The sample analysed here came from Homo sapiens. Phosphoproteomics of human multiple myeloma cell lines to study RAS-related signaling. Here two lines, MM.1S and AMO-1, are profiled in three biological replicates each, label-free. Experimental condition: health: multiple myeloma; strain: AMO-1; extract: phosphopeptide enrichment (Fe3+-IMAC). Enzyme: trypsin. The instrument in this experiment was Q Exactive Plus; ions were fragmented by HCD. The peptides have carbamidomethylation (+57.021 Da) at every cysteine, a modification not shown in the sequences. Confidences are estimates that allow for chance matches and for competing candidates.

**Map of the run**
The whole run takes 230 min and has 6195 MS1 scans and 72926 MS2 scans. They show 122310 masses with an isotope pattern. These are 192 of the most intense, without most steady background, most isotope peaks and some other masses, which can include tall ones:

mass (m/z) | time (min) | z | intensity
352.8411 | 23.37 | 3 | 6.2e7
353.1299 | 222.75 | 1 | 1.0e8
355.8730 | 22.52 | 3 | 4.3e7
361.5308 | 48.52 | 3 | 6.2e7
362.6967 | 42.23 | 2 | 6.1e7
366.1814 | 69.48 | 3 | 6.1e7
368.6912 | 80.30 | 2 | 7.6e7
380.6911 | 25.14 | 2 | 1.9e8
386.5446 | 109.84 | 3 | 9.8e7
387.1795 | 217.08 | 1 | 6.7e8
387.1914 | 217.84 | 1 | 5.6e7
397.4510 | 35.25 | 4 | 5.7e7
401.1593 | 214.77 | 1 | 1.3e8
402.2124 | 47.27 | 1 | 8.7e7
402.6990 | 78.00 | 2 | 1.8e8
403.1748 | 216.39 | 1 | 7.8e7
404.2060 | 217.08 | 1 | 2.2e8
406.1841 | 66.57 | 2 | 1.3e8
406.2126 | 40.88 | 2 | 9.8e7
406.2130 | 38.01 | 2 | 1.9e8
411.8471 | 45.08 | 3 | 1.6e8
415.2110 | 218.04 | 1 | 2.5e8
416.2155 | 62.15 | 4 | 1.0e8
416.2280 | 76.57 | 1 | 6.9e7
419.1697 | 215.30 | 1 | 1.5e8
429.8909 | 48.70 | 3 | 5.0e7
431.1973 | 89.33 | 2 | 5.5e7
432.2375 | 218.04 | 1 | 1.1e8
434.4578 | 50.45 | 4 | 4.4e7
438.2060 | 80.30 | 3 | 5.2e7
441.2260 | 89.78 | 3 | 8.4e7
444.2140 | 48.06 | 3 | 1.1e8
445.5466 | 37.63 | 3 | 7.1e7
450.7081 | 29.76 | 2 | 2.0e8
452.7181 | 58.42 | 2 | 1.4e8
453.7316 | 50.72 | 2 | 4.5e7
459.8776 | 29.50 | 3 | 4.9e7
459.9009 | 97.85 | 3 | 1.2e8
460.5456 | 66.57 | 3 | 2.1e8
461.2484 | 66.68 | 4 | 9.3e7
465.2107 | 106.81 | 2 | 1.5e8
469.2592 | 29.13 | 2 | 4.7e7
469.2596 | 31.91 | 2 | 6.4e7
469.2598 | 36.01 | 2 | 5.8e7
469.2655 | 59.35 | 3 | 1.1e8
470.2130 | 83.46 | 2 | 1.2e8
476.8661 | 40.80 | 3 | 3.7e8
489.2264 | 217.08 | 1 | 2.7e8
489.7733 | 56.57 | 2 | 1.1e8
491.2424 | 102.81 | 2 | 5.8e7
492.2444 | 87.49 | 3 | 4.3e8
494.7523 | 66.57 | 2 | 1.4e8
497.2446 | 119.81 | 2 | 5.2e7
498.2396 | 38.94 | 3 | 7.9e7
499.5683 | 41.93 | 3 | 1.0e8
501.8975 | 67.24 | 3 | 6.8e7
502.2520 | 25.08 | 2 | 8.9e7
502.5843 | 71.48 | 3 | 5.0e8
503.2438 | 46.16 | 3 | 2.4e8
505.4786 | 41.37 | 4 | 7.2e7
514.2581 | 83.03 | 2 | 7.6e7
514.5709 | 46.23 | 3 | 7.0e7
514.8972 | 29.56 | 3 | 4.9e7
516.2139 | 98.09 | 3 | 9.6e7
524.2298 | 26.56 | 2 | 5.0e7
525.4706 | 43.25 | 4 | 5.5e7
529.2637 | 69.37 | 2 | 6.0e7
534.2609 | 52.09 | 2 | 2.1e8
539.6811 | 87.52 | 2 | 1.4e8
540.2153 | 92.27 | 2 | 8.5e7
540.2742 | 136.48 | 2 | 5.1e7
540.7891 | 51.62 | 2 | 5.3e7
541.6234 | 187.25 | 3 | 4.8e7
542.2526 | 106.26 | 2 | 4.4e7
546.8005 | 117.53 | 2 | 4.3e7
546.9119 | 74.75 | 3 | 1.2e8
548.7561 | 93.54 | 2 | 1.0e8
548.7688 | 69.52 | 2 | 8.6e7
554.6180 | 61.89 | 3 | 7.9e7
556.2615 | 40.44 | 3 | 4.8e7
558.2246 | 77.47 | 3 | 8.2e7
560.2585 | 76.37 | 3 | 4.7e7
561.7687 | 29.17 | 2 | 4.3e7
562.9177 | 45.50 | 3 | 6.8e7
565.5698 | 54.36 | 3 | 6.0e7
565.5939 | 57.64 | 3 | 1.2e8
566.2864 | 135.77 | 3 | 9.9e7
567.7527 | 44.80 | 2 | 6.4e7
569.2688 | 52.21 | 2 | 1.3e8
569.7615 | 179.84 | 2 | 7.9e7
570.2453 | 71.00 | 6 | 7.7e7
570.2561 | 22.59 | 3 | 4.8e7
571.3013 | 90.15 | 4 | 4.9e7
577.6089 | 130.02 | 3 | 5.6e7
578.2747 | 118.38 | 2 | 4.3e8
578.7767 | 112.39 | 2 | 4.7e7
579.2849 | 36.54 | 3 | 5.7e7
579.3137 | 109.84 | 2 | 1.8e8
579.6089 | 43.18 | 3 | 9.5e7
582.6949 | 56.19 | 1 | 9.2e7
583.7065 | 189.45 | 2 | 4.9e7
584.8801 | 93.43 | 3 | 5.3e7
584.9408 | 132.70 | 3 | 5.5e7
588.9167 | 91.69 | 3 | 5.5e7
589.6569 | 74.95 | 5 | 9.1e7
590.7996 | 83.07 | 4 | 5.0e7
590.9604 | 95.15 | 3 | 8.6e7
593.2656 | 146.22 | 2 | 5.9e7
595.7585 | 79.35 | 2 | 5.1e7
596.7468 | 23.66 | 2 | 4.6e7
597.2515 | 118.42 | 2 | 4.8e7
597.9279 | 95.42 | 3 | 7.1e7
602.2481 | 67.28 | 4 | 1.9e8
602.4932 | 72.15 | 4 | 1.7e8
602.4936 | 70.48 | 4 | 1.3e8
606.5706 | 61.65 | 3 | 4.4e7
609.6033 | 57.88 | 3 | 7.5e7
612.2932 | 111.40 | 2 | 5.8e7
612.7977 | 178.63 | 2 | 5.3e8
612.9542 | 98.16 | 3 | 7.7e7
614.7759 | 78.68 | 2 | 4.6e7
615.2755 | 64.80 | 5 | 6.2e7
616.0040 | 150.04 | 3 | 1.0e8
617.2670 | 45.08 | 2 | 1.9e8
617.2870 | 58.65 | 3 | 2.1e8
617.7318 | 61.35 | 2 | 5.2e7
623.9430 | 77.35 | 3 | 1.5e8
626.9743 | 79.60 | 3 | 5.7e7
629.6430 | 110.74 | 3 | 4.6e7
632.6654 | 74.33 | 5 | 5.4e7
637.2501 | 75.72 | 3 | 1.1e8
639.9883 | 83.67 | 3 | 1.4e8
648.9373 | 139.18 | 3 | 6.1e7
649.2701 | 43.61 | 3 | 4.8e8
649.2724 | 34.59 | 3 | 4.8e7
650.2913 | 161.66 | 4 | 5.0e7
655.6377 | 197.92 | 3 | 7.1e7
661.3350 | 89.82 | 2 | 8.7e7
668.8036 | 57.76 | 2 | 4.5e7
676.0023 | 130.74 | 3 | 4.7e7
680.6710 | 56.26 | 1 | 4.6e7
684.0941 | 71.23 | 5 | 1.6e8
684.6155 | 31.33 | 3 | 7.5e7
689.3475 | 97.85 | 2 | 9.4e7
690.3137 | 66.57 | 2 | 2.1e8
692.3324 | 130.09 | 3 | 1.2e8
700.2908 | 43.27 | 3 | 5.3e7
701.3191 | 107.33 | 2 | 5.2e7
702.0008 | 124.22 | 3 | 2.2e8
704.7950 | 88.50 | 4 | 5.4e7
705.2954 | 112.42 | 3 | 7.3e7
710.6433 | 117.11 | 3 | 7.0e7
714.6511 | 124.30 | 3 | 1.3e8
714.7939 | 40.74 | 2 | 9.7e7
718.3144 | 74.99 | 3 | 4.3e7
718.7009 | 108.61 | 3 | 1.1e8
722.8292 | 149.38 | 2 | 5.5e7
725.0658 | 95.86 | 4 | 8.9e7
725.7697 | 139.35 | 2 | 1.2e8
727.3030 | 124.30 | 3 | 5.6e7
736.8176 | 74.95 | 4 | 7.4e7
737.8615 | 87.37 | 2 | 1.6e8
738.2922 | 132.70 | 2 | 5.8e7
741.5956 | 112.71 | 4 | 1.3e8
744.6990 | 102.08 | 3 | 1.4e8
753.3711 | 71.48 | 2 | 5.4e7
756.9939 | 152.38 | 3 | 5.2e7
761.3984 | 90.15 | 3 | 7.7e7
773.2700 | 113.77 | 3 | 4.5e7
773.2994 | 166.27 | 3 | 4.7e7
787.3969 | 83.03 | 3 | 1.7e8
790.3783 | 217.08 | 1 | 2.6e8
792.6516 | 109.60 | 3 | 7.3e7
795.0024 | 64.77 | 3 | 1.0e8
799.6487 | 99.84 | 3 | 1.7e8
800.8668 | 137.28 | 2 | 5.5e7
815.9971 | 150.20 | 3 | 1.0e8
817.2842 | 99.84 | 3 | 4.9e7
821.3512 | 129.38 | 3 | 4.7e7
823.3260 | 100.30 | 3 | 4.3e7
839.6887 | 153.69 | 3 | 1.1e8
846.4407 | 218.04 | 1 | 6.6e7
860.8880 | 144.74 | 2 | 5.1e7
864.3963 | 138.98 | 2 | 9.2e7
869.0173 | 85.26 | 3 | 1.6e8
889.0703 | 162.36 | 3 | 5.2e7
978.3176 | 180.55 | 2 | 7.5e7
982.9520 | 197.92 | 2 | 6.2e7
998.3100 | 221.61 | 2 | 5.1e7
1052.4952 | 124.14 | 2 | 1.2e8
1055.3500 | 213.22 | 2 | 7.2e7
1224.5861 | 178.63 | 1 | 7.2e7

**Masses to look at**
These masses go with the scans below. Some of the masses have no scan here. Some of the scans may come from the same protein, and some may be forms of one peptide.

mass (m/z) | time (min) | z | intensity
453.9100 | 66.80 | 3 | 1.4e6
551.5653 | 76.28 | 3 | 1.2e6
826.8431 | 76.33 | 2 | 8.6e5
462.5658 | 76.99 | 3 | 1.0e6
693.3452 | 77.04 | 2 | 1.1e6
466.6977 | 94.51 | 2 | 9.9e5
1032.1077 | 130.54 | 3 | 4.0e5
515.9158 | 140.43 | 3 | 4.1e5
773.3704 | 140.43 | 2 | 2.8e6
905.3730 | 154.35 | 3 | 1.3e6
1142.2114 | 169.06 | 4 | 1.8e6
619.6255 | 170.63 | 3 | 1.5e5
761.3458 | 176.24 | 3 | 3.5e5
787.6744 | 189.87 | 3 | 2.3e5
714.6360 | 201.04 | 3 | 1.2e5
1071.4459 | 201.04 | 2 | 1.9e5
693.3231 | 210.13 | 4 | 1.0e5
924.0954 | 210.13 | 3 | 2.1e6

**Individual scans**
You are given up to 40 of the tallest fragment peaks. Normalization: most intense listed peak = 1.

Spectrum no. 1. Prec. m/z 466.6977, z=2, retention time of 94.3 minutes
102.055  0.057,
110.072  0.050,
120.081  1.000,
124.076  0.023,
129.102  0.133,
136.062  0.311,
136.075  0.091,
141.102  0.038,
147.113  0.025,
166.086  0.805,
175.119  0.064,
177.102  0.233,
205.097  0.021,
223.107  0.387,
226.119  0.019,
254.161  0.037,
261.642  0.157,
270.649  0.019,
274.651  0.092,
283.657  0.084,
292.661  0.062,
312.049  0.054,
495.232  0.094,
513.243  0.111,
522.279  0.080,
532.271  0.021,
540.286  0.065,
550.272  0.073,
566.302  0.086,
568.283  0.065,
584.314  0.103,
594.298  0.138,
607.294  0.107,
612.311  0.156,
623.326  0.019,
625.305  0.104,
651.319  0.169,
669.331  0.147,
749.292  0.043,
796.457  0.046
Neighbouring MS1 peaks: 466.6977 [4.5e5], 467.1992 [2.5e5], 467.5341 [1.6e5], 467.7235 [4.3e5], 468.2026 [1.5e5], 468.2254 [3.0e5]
Peak assignments: 166.086 (y1) | 223.107 (y2) | 205.097 (y2-H2O) | 513.243 (b5-H3PO4) | 612.311 (b6-H3PO4) | 669.331 (b7-H3PO4) | 749.292 (b7-H2O) | 102.055 (a1) | 120.081 (imm F)
Candidate: EGRTS[+79.9663]VGF (60%) or EGRT[+79.9663]SVGF (25%)
The site of the modification is ambiguous.

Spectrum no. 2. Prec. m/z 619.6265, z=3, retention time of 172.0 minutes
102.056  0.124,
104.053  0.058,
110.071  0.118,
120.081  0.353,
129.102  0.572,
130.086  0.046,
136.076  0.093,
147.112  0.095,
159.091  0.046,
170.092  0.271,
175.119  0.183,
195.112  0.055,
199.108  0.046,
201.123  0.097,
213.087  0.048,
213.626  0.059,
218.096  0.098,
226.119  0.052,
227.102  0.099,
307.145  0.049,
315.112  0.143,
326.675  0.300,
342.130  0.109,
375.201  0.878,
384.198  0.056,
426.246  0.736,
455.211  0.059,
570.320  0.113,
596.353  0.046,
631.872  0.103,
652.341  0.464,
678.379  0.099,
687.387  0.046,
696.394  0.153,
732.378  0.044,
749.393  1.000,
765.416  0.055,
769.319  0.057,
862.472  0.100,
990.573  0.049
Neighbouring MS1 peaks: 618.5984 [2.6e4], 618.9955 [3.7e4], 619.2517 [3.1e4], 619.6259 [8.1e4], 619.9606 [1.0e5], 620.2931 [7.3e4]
Peak assignments: 175.119 (y1) | 426.246 (y4) | 213.626 (y4 2+) | 652.341 (y6) | 326.675 (y6 2+) | 749.393 (y7) | 375.201 (y7 2+) | 862.472 (y8) | 990.573 (y9) | 315.112 (b3-H3PO4) | 769.319 (b7-H3PO4) | 218.096 (a2) | 195.112 (int(PP)) | 199.108 (int(PE-CO)) | 213.087 (int(PD)) | 227.102 (int(PE)) | 342.130 (int(PDE)) | 455.211 (int(PDEI)) | 696.394 (int(PDEIKI)) | 102.056 (imm E) | 104.053 (imm M)
Candidate: NMS[+79.9663]PDEIKIPPEPPGR (90%)

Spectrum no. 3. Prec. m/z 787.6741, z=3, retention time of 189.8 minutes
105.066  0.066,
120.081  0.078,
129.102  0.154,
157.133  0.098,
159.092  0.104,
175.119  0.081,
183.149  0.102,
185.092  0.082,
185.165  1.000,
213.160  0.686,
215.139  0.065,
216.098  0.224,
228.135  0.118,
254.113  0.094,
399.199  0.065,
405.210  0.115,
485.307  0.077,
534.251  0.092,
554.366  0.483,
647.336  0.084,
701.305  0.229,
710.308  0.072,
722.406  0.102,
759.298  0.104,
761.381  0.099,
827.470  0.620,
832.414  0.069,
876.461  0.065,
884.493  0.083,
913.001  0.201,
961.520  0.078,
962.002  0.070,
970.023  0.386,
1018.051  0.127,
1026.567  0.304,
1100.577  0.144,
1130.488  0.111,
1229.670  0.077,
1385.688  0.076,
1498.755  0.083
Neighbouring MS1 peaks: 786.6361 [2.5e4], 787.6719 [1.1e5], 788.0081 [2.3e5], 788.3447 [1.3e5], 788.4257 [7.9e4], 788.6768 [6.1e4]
Peak assignments: 175.119 (y1) | 405.210 (y3) | 534.251 (y4) | 647.336 (y5) | 761.381 (y6) | 832.414 (y7) | 759.298 (y13 2+) | 216.098 (b2) | 710.308 (y13-H3PO4 2+) | 159.092 (imm W)
Candidate: SQWTLEVPSSSS[+79.9663]CANLETER (35%) or SQWTLEVPSSS[+79.9663]SCANLETER (25%) or SQWTLEVPSS[+79.9663]SSCANLETER (15%) or SQWTLEVPS[+79.9663]SSSCANLETER (15%)
The site of the modification is ambiguous.

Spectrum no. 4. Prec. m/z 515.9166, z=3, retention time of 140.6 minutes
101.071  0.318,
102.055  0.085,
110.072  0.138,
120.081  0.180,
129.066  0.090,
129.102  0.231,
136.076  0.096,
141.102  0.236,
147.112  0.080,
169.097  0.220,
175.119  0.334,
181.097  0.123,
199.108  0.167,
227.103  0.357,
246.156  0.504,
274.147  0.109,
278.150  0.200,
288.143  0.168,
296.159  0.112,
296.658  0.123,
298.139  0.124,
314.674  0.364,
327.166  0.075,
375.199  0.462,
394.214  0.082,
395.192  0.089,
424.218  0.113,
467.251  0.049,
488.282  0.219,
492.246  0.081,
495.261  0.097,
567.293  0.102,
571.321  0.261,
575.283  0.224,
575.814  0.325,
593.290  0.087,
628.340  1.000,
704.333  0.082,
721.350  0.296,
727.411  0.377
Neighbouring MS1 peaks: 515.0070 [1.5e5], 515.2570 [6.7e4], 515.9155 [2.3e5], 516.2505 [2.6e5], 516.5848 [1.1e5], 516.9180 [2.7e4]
Peak assignments: 175.119 (y1) | 246.156 (y2) | 375.199 (y3) | 488.282 (y4) | 169.097 (b2) | 298.139 (b3) | 395.192 (b4) | 492.246 (b5) | 593.290 (b6) | 721.350 (b7) | 571.321 (y5-H3PO4) | 628.340 (y6-H3PO4) | 314.674 (y6-H3PO4 2+) | 727.411 (y7-H3PO4) | 575.814 (y11-H3PO4 2+) | 575.283 (b6-H2O) | 141.102 (a2) | 181.097 (int(PT-H2O)) | 199.108 (int(PT)) | 227.103 (int(PE)) | 278.150 (int(PPT-H2O)) | 296.159 (int(PPT)) | 327.166 (int(PTQ)) | 424.218 (int(PPTQ)) | 101.071 (imm Q) | 102.055 (imm E)
Candidate: APEPPTQVGT[+79.9663]LEAR (99%)

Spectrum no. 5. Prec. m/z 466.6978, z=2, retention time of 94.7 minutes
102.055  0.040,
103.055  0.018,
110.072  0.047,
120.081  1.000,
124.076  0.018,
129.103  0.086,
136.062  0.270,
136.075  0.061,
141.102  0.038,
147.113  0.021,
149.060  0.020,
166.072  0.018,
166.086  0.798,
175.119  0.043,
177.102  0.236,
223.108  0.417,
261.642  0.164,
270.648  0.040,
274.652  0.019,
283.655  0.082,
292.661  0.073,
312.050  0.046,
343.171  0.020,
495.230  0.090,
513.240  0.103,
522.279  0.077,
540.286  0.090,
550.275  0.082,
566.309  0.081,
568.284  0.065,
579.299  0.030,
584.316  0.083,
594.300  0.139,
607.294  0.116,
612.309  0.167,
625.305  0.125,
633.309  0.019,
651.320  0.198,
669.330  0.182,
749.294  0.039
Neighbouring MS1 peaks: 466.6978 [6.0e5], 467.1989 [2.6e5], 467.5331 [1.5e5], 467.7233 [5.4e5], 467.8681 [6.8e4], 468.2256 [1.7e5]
Peak assignments: 166.086 (y1) | 223.108 (y2) | 343.171 (b3) | 513.240 (b5-H3PO4) | 612.309 (b6-H3PO4) | 669.330 (b7-H3PO4) | 749.294 (b7-H2O) | 102.055 (a1) | 120.081 (imm F)
Candidate: EGRTS[+79.9663]VGF (60%) or EGRT[+79.9663]SVGF (35%)
The site of the modification is ambiguous.

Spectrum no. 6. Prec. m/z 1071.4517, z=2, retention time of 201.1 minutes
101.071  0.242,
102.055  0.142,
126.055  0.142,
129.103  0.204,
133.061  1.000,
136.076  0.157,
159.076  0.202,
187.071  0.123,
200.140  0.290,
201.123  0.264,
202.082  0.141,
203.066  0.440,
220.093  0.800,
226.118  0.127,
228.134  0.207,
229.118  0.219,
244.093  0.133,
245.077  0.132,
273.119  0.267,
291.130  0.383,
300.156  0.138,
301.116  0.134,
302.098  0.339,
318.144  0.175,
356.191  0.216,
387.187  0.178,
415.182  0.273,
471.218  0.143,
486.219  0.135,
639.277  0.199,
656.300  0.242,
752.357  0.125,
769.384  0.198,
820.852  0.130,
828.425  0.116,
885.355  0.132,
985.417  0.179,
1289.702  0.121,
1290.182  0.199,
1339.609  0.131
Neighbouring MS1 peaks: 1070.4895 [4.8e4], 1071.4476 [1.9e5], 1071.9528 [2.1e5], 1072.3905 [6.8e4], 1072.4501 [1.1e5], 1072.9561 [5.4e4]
Peak assignments: 133.061 (y1) | 220.093 (y2) | 291.130 (y3) | 228.134 (b2) | 356.191 (b3) | 471.218 (b4) | 656.300 (b6) | 769.384 (b7) | 202.082 (y2-H2O) | 203.066 (y2-NH3) | 273.119 (y3-H2O) | 387.187 (y4-NH3) | 639.277 (b6-NH3) | 752.357 (b7-NH3) | 1339.609 (b13-H3PO4) | 200.140 (a2) | 159.076 (int(AS)) | 187.071 (int(GE)) | 201.123 (int(IS)) | 229.118 (int(DL)) | 244.093 (int(QD)) | 245.077 (int(ED)) | 300.156 (int(LGE)) | 301.116 (int(QDG)) | 302.098 (int(GED)) | 415.182 (int(DLGE)) | 101.071 (imm Q) | 102.055 (imm E)
Candidate: NLQDGQISDT[+79.9663]GDLGEDIASN (45%) or NLQDGQIS[+79.9663]DTGDLGEDIASN (45%)
The site of the modification is ambiguous.

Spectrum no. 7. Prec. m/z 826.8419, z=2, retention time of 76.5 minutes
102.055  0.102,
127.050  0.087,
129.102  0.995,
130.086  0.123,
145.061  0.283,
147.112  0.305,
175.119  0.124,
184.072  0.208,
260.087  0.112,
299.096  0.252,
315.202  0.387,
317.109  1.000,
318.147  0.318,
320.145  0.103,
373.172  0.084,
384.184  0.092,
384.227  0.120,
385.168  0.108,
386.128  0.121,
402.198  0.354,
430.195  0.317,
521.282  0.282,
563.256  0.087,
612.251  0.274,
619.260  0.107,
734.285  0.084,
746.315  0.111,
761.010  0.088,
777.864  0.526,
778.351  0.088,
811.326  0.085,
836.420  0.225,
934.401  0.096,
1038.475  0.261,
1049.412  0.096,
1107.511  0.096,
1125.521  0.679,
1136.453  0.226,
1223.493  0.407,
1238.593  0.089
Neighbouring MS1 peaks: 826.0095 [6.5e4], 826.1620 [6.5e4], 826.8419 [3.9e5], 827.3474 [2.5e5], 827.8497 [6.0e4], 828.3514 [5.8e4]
Peak assignments: 147.112 (y1) | 315.202 (y3) | 619.260 (y5) | 734.285 (y6) | 934.401 (y8) | 1136.453 (y10) | 1223.493 (y11) | 612.251 (y11 2+) | 145.061 (b2) | 317.109 (b4) | 430.195 (b5) | 129.102 (y1-H2O) | 130.086 (y1-NH3) | 384.227 (y4-H3PO4) | 521.282 (y5-H3PO4) | 836.420 (y8-H3PO4) | 1038.475 (y10-H3PO4) | 1125.521 (y11-H3PO4) | 563.256 (y11-H3PO4 2+) | 1238.593 (y12-H3PO4) | 127.050 (b2-H2O) | 184.072 (b3-H2O) | 299.096 (b4-H2O) | 402.198 (a5) | 260.087 (int(SGD)) | 373.172 (int(SGDI))
Candidate: GSGDISSDSIDHS[+79.9663]PAK (99%)

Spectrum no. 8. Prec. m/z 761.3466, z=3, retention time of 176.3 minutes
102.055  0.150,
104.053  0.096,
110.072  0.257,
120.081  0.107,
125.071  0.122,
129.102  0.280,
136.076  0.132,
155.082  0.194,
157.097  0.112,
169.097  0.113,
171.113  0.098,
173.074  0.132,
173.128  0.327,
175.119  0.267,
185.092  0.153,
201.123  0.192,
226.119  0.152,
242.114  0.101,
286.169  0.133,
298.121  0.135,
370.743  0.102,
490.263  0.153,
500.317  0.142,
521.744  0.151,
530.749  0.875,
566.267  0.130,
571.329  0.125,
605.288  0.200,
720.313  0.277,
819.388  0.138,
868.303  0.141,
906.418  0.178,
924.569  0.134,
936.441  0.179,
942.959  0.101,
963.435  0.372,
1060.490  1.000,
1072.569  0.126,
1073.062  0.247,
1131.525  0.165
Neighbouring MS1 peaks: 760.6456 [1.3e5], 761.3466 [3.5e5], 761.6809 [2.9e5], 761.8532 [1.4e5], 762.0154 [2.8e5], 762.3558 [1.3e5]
Peak assignments: 175.119 (y1) | 490.263 (y4) | 605.288 (y5) | 720.313 (y6) | 819.388 (y7) | 906.418 (y8) | 963.435 (y9) | 1060.490 (y10) | 530.749 (y10 2+) | 1131.525 (y11) | 566.267 (y11 2+) | 201.123 (b2) | 868.303 (b8) | 521.744 (y10-H2O 2+) | 173.128 (a2) | 155.082 (int(PG)) | 169.097 (int(AP)) | 171.113 (int(AV)) | 226.119 (int(APG)) | 242.114 (int(PGS)) | 102.055 (imm E)
Candidate: SISSS[+79.9663]NPDLAVAPGSVDDEVSR (40%) or SISS[+79.9663]SNPDLAVAPGSVDDEVSR (30%) or SIS[+79.9663]SSNPDLAVAPGSVDDEVSR (25%)
The site of the modification is ambiguous.

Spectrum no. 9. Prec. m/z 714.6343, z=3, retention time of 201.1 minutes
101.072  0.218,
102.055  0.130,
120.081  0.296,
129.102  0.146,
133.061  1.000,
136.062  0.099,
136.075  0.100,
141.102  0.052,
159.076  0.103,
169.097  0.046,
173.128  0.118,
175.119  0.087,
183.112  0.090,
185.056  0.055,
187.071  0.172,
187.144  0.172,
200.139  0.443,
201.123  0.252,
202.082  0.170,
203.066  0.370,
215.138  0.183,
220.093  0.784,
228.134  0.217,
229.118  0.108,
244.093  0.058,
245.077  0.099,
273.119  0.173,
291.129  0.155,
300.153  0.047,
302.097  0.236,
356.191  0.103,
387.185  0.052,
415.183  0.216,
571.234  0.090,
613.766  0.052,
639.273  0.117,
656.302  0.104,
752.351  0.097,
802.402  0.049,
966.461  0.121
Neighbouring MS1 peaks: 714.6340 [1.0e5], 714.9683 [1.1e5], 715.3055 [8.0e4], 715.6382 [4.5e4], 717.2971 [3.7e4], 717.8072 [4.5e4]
Peak assignments: 133.061 (y1) | 220.093 (y2) | 291.129 (y3) | 228.134 (b2) | 356.191 (b3) | 656.302 (b6) | 202.082 (y2-H2O) | 203.066 (y2-NH3) | 273.119 (y3-H2O) | 387.185 (y4-NH3) | 639.273 (b6-NH3) | 752.351 (b7-NH3) | 200.139 (a2) | 159.076 (int(TG)) | 187.071 (int(GE)) | 201.123 (int(DL-CO)) | 229.118 (int(DL)) | 244.093 (int(QD)) | 245.077 (int(ED)) | 300.153 (int(LGE)) | 302.097 (int(GED)) | 415.183 (int(DLGE)) | 101.072 (imm Q) | 102.055 (imm E)
Candidate: NLQDGQIS[+79.9663]DTGDLGEDIASN (60%) or NLQDGQISDT[+79.9663]GDLGEDIASN (30%)
The site of the modification is ambiguous.

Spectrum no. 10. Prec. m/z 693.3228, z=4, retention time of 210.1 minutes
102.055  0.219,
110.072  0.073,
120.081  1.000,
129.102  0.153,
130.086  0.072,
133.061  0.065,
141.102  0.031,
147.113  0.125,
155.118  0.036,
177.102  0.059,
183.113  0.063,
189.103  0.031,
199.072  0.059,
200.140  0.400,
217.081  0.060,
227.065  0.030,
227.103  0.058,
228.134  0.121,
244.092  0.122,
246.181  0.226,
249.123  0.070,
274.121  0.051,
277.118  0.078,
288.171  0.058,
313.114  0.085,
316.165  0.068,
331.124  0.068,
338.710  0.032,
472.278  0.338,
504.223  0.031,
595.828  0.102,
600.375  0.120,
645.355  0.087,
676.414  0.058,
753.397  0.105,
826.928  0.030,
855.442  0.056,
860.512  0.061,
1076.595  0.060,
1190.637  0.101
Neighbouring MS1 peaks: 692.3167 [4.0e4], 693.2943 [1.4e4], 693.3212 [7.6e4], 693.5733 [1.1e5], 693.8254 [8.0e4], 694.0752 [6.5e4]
Peak assignments: 147.113 (y1) | 246.181 (y2) | 472.278 (y4) | 600.375 (y5) | 860.512 (y7) | 1076.595 (y9) | 1190.637 (y10) | 595.828 (y10 2+) | 645.355 (y11 2+) | 228.134 (b2) | 129.102 (y1-H2O) | 130.086 (y1-NH3) | 753.397 (y13-H3PO4 2+) | 826.928 (y14-H3PO4 2+) | 855.442 (y15-H3PO4 2+) | 200.140 (a2) | 199.072 (int(SE-H2O)) | 217.081 (int(SE)) | 227.103 (int(PE)) | 244.092 (int(DQ)) | 249.123 (int(EF-CO)) | 277.118 (int(EF)) | 313.114 (int(DQS-H2O)) | 331.124 (int(DQS)) | 102.055 (imm E) | 120.081 (imm F)
Candidate: NIDQSEFEGFS[+79.9663]FVNSEFLKPEVK (98%)

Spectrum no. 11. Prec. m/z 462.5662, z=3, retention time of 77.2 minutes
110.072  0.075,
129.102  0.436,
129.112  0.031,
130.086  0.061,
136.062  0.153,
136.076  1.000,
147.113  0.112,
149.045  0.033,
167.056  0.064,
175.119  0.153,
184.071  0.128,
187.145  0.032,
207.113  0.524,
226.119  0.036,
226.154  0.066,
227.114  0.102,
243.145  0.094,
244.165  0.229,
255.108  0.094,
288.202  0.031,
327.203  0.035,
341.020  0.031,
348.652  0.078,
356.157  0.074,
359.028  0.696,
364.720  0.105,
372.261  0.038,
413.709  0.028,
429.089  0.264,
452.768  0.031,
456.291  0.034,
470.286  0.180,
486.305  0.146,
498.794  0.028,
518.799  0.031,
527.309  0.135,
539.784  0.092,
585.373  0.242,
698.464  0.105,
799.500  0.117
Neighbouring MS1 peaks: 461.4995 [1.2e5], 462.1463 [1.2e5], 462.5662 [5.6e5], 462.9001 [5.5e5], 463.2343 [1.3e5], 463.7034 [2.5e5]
Peak assignments: 147.113 (y1) | 244.165 (y2) | 372.261 (y3) | 486.305 (y4) | 585.373 (y5) | 698.464 (y6) | 799.500 (y7) | 129.102 (y1-H2O) | 130.086 (y1-NH3) | 226.154 (y2-H2O) | 470.286 (y9-H3PO4 2+) | 498.794 (y10-H3PO4 2+) | 527.309 (y11-H3PO4 2+) | 207.113 (a2) | 243.145 (int(NK)) | 327.203 (int(IVN)) | 136.076 (imm Y)
Candidate: AYGGS[+79.9663]ATIVNKPK (98%)

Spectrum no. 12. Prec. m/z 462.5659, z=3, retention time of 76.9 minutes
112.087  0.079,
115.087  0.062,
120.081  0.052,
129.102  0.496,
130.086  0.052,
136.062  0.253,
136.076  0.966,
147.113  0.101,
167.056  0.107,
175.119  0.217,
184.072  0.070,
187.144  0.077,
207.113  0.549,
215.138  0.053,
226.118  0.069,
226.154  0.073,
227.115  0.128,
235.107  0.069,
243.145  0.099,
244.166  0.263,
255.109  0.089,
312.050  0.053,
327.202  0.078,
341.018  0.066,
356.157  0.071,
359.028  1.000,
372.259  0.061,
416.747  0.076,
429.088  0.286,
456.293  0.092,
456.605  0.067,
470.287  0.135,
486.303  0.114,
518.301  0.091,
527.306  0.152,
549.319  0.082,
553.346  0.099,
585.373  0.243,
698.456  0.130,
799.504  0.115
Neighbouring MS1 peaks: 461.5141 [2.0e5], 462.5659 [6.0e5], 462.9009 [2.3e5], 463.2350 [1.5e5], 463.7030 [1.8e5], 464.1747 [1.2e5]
Same precursor as scan 11 and at about the same time. Recurring here: that scan's y1, y2, y3, y4, y5, y6 and y7.
Peak assignments: 147.113 (y1) | 244.166 (y2) | 372.259 (y3) | 486.303 (y4) | 585.373 (y5) | 698.456 (y6) | 799.504 (y7) | 235.107 (b2) | 129.102 (y1-H2O) | 130.086 (y1-NH3) | 226.154 (y2-H2O) | 470.287 (y9-H3PO4 2+) | 527.306 (y11-H3PO4 2+) | 207.113 (a2) | 187.144 (int(TI-CO)) | 215.138 (int(TI)) | 243.145 (int(NK)) | 327.202 (int(IVN)) | 136.076 (imm Y)
Candidate: AYGGS[+79.9663]ATIVNKPK (98%)

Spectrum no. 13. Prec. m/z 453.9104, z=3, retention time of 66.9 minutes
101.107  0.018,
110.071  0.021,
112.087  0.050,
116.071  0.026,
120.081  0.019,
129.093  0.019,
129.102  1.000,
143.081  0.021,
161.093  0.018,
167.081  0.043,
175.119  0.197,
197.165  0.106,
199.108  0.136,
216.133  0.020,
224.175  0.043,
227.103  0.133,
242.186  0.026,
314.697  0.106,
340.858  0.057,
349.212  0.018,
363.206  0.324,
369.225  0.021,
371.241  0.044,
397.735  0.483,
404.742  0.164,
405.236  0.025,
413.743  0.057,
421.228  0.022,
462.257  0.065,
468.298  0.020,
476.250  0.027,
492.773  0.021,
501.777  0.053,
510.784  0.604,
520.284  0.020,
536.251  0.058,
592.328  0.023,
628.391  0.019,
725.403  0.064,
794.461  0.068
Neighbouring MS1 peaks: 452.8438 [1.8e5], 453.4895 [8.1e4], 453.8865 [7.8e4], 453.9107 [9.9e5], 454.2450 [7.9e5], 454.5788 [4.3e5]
Peak assignments: 175.119 (y1) | 628.391 (y5) | 314.697 (y5 2+) | 242.186 (b2) | 349.212 (y6-H3PO4 2+) | 794.461 (y7-H3PO4) | 397.735 (y7-H3PO4 2+) | 462.257 (y8-H3PO4 2+) | 510.784 (y9-H3PO4 2+) | 224.175 (b2-H2O) | 101.107 (a1) | 112.087 (imm R-NH3)
Candidate: KIPEPS[+79.9663]PVTRR (99%)

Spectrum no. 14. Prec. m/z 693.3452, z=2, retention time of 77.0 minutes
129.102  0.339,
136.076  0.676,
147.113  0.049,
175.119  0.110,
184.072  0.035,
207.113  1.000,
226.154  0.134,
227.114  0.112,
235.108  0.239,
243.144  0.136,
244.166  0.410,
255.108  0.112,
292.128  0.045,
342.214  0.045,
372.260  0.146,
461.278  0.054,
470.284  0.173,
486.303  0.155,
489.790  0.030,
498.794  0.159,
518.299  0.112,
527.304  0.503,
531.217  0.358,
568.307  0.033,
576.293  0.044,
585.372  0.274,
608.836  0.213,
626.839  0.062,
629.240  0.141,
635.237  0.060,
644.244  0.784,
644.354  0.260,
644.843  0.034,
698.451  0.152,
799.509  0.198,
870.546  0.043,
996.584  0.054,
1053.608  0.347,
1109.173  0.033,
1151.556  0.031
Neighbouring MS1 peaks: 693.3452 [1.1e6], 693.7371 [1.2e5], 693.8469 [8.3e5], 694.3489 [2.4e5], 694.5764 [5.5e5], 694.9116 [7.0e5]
Same neutral mass as scan 12, in a different charge state and at about the same time. The peaks in common include scan 12's b2, y1, y2, y3, y4, y5, y6 and y7.
Peak assignments: 147.113 (y1) | 244.166 (y2) | 372.260 (y3) | 486.303 (y4) | 585.372 (y5) | 698.451 (y6) | 799.509 (y7) | 870.546 (y8) | 576.293 (y11 2+) | 235.108 (b2) | 292.128 (b3) | 129.102 (y1-H2O) | 226.154 (y2-H2O) | 470.284 (y9-H3PO4 2+) | 996.584 (y10-H3PO4) | 498.794 (y10-H3PO4 2+) | 1053.608 (y11-H3PO4) | 527.304 (y11-H3PO4 2+) | 608.836 (y12-H3PO4 2+) | 207.113 (a2) | 644.354 (parent-H3PO4 2+) | 243.144 (int(NK)) | 342.214 (int(VNK)) | 136.076 (imm Y)
Candidate: AYGGS[+79.9663]ATIVNKPK (99%)

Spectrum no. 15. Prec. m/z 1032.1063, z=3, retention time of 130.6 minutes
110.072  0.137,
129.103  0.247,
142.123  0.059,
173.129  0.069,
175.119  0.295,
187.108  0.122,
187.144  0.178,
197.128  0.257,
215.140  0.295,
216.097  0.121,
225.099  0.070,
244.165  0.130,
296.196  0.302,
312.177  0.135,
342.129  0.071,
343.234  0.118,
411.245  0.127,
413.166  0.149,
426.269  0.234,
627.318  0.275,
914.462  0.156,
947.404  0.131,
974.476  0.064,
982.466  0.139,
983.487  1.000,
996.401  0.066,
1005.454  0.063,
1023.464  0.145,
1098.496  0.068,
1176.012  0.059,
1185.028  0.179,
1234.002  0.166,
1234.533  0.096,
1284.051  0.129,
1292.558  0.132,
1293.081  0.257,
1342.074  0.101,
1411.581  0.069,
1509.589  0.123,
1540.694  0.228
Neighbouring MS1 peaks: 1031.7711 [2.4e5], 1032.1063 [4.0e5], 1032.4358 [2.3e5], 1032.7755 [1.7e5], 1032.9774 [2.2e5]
Peak assignments: 175.119 (y1) | 312.177 (y2) | 411.245 (y3) | 627.318 (y5) | 914.462 (y8) | 215.140 (b2) | 1234.002 (b22 2+) | 1098.496 (y10-H3PO4) | 1509.589 (y13-H3PO4) | 197.128 (b2-H2O) | 296.196 (b3-H2O) | 1185.028 (b22-H3PO4 2+) | 187.144 (a2) | 110.072 (imm H)
Candidate: LTVSQGNTSVQQDKS[+79.9663]DES[+79.9663]DSSLSEVHR as its M+1 isotope (30%) or LTVS[+79.9663]QGNTS[+79.9663]VQQDKSDESDSSLSEVHR as its M+1 isotope (10%) or LTVSQGNTS[+79.9663]VQQDKSDES[+79.9663]DSSLSEVHR as its M+1 isotope (5%) or LTVSQGNTS[+79.9663]VQQDKS[+79.9663]DESDSSLSEVHR as its M+1 isotope (5%) or anything else (50%)
The site of the modification is ambiguous.

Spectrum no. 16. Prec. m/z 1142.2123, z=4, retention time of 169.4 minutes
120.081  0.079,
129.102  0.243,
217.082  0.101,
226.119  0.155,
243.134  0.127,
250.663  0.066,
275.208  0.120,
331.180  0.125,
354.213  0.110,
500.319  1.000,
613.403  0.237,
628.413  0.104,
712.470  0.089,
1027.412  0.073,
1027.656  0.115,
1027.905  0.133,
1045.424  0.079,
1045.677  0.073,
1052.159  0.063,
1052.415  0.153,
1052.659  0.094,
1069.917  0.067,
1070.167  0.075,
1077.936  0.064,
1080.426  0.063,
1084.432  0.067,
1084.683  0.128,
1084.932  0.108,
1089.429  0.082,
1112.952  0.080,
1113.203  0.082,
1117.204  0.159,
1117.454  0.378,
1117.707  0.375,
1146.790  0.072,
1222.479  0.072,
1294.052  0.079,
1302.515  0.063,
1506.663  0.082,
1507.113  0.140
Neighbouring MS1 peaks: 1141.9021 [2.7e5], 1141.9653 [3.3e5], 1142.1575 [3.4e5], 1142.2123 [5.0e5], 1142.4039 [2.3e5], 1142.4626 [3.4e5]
Peak assignments: 217.082 (b2) | 1294.052 (b23 2+) | 1222.479 (b32 3+) | 243.134 (y2-H2O) | 1117.204 (parent-H3PO4 4+) | 120.081 (imm F) | 1117.454 (parent-H3PO4 4+ M+1) | 1117.707 (parent-H3PO4 4+ M+2)
Candidate: TDEADAEERGPEENYSRPEAPNEFYDGDHDNDKES[+79.9663]DVEI as its M+2 isotope (30%) or TDEADAEERGPEENYSRPEAPNEFY[+79.9663]DGDHDNDKESDVEI as its M+2 isotope (15%) or TDEADAEERGPEENYS[+79.9663]RPEAPNEFYDGDHDNDKESDVEI as its M+2 isotope (10%) or TDEADAEERGPEENY[+79.9663]SRPEAPNEFYDGDHDNDKESDVEI as its M+2 isotope (5%) or anything else (40%)
The site of the modification is ambiguous.

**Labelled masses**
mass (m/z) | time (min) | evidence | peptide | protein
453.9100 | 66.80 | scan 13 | KIPEPS[+79.9663]PVTRR | KIF21A
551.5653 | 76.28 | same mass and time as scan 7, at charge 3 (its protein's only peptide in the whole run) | GSGDISSDSIDHS[+79.9663]PAK | SUV39H2 (rests on one peptide)
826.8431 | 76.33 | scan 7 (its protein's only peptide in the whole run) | GSGDISSDSIDHS[+79.9663]PAK | SUV39H2 (rests on one peptide)
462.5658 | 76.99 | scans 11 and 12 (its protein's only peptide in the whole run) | AYGGS[+79.9663]ATIVNKPK | TMCC3 (rests on one peptide)
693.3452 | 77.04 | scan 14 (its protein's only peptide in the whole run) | AYGGS[+79.9663]ATIVNKPK | TMCC3 (rests on one peptide)
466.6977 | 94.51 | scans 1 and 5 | EGRTS[+79.9663]VGF (site uncertain) | C16orf54
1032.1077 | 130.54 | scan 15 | LTVSQGNTSVQQDKS[+79.9663]DES[+79.9663]DSSLSEVHR as its M+1 isotope (only a guess) | KIF21A, if the peptide is right
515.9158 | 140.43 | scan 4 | APEPPTQVGT[+79.9663]LEAR | C16orf54
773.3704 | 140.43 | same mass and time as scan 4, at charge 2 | APEPPTQVGT[+79.9663]LEAR | C16orf54
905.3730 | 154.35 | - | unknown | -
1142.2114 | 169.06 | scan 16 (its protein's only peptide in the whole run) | TDEADAEERGPEENYSRPEAPNEFYDGDHDNDKES[+79.9663]DVEI as its M+2 isotope (only a guess) | HDAC3, if the peptide is right (rests on one peptide)
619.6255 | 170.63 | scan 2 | NMS[+79.9663]PDEIKIPPEPPGR | SAP30BP
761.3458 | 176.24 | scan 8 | SISSS[+79.9663]NPDLAVAPGSVDDEVSR (site uncertain) | DOCK6
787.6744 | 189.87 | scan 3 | SQWTLEVPSSSS[+79.9663]CANLETER (site uncertain) | ARHGAP31
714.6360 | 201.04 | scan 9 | NLQDGQIS[+79.9663]DTGDLGEDIASN (site uncertain) | KIF21A
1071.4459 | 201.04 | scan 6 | NLQDGQISDT[+79.9663]GDLGEDIASN (site uncertain) | KIF21A
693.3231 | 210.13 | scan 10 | NIDQSEFEGFS[+79.9663]FVNSEFLKPEVK | PRKCB
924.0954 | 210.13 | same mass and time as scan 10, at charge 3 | NIDQSEFEGFS[+79.9663]FVNSEFLKPEVK | PRKCB

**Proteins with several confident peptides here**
- Scans 1, 4 and 5: 2 peptides of Transmembrane protein C16orf54 (C16orf54, Q6UWD8). These scans cover residues 107-120 and 217-224 of its 224 residues.
- Scans 6, 9 and 13: 2 peptides of Kinesin-like protein KIF21A (KIF21A, Q7Z4S6). These scans cover residues 1234-1244 and 1655-1674 of its 1674 residues. Scan 15 may belong here too.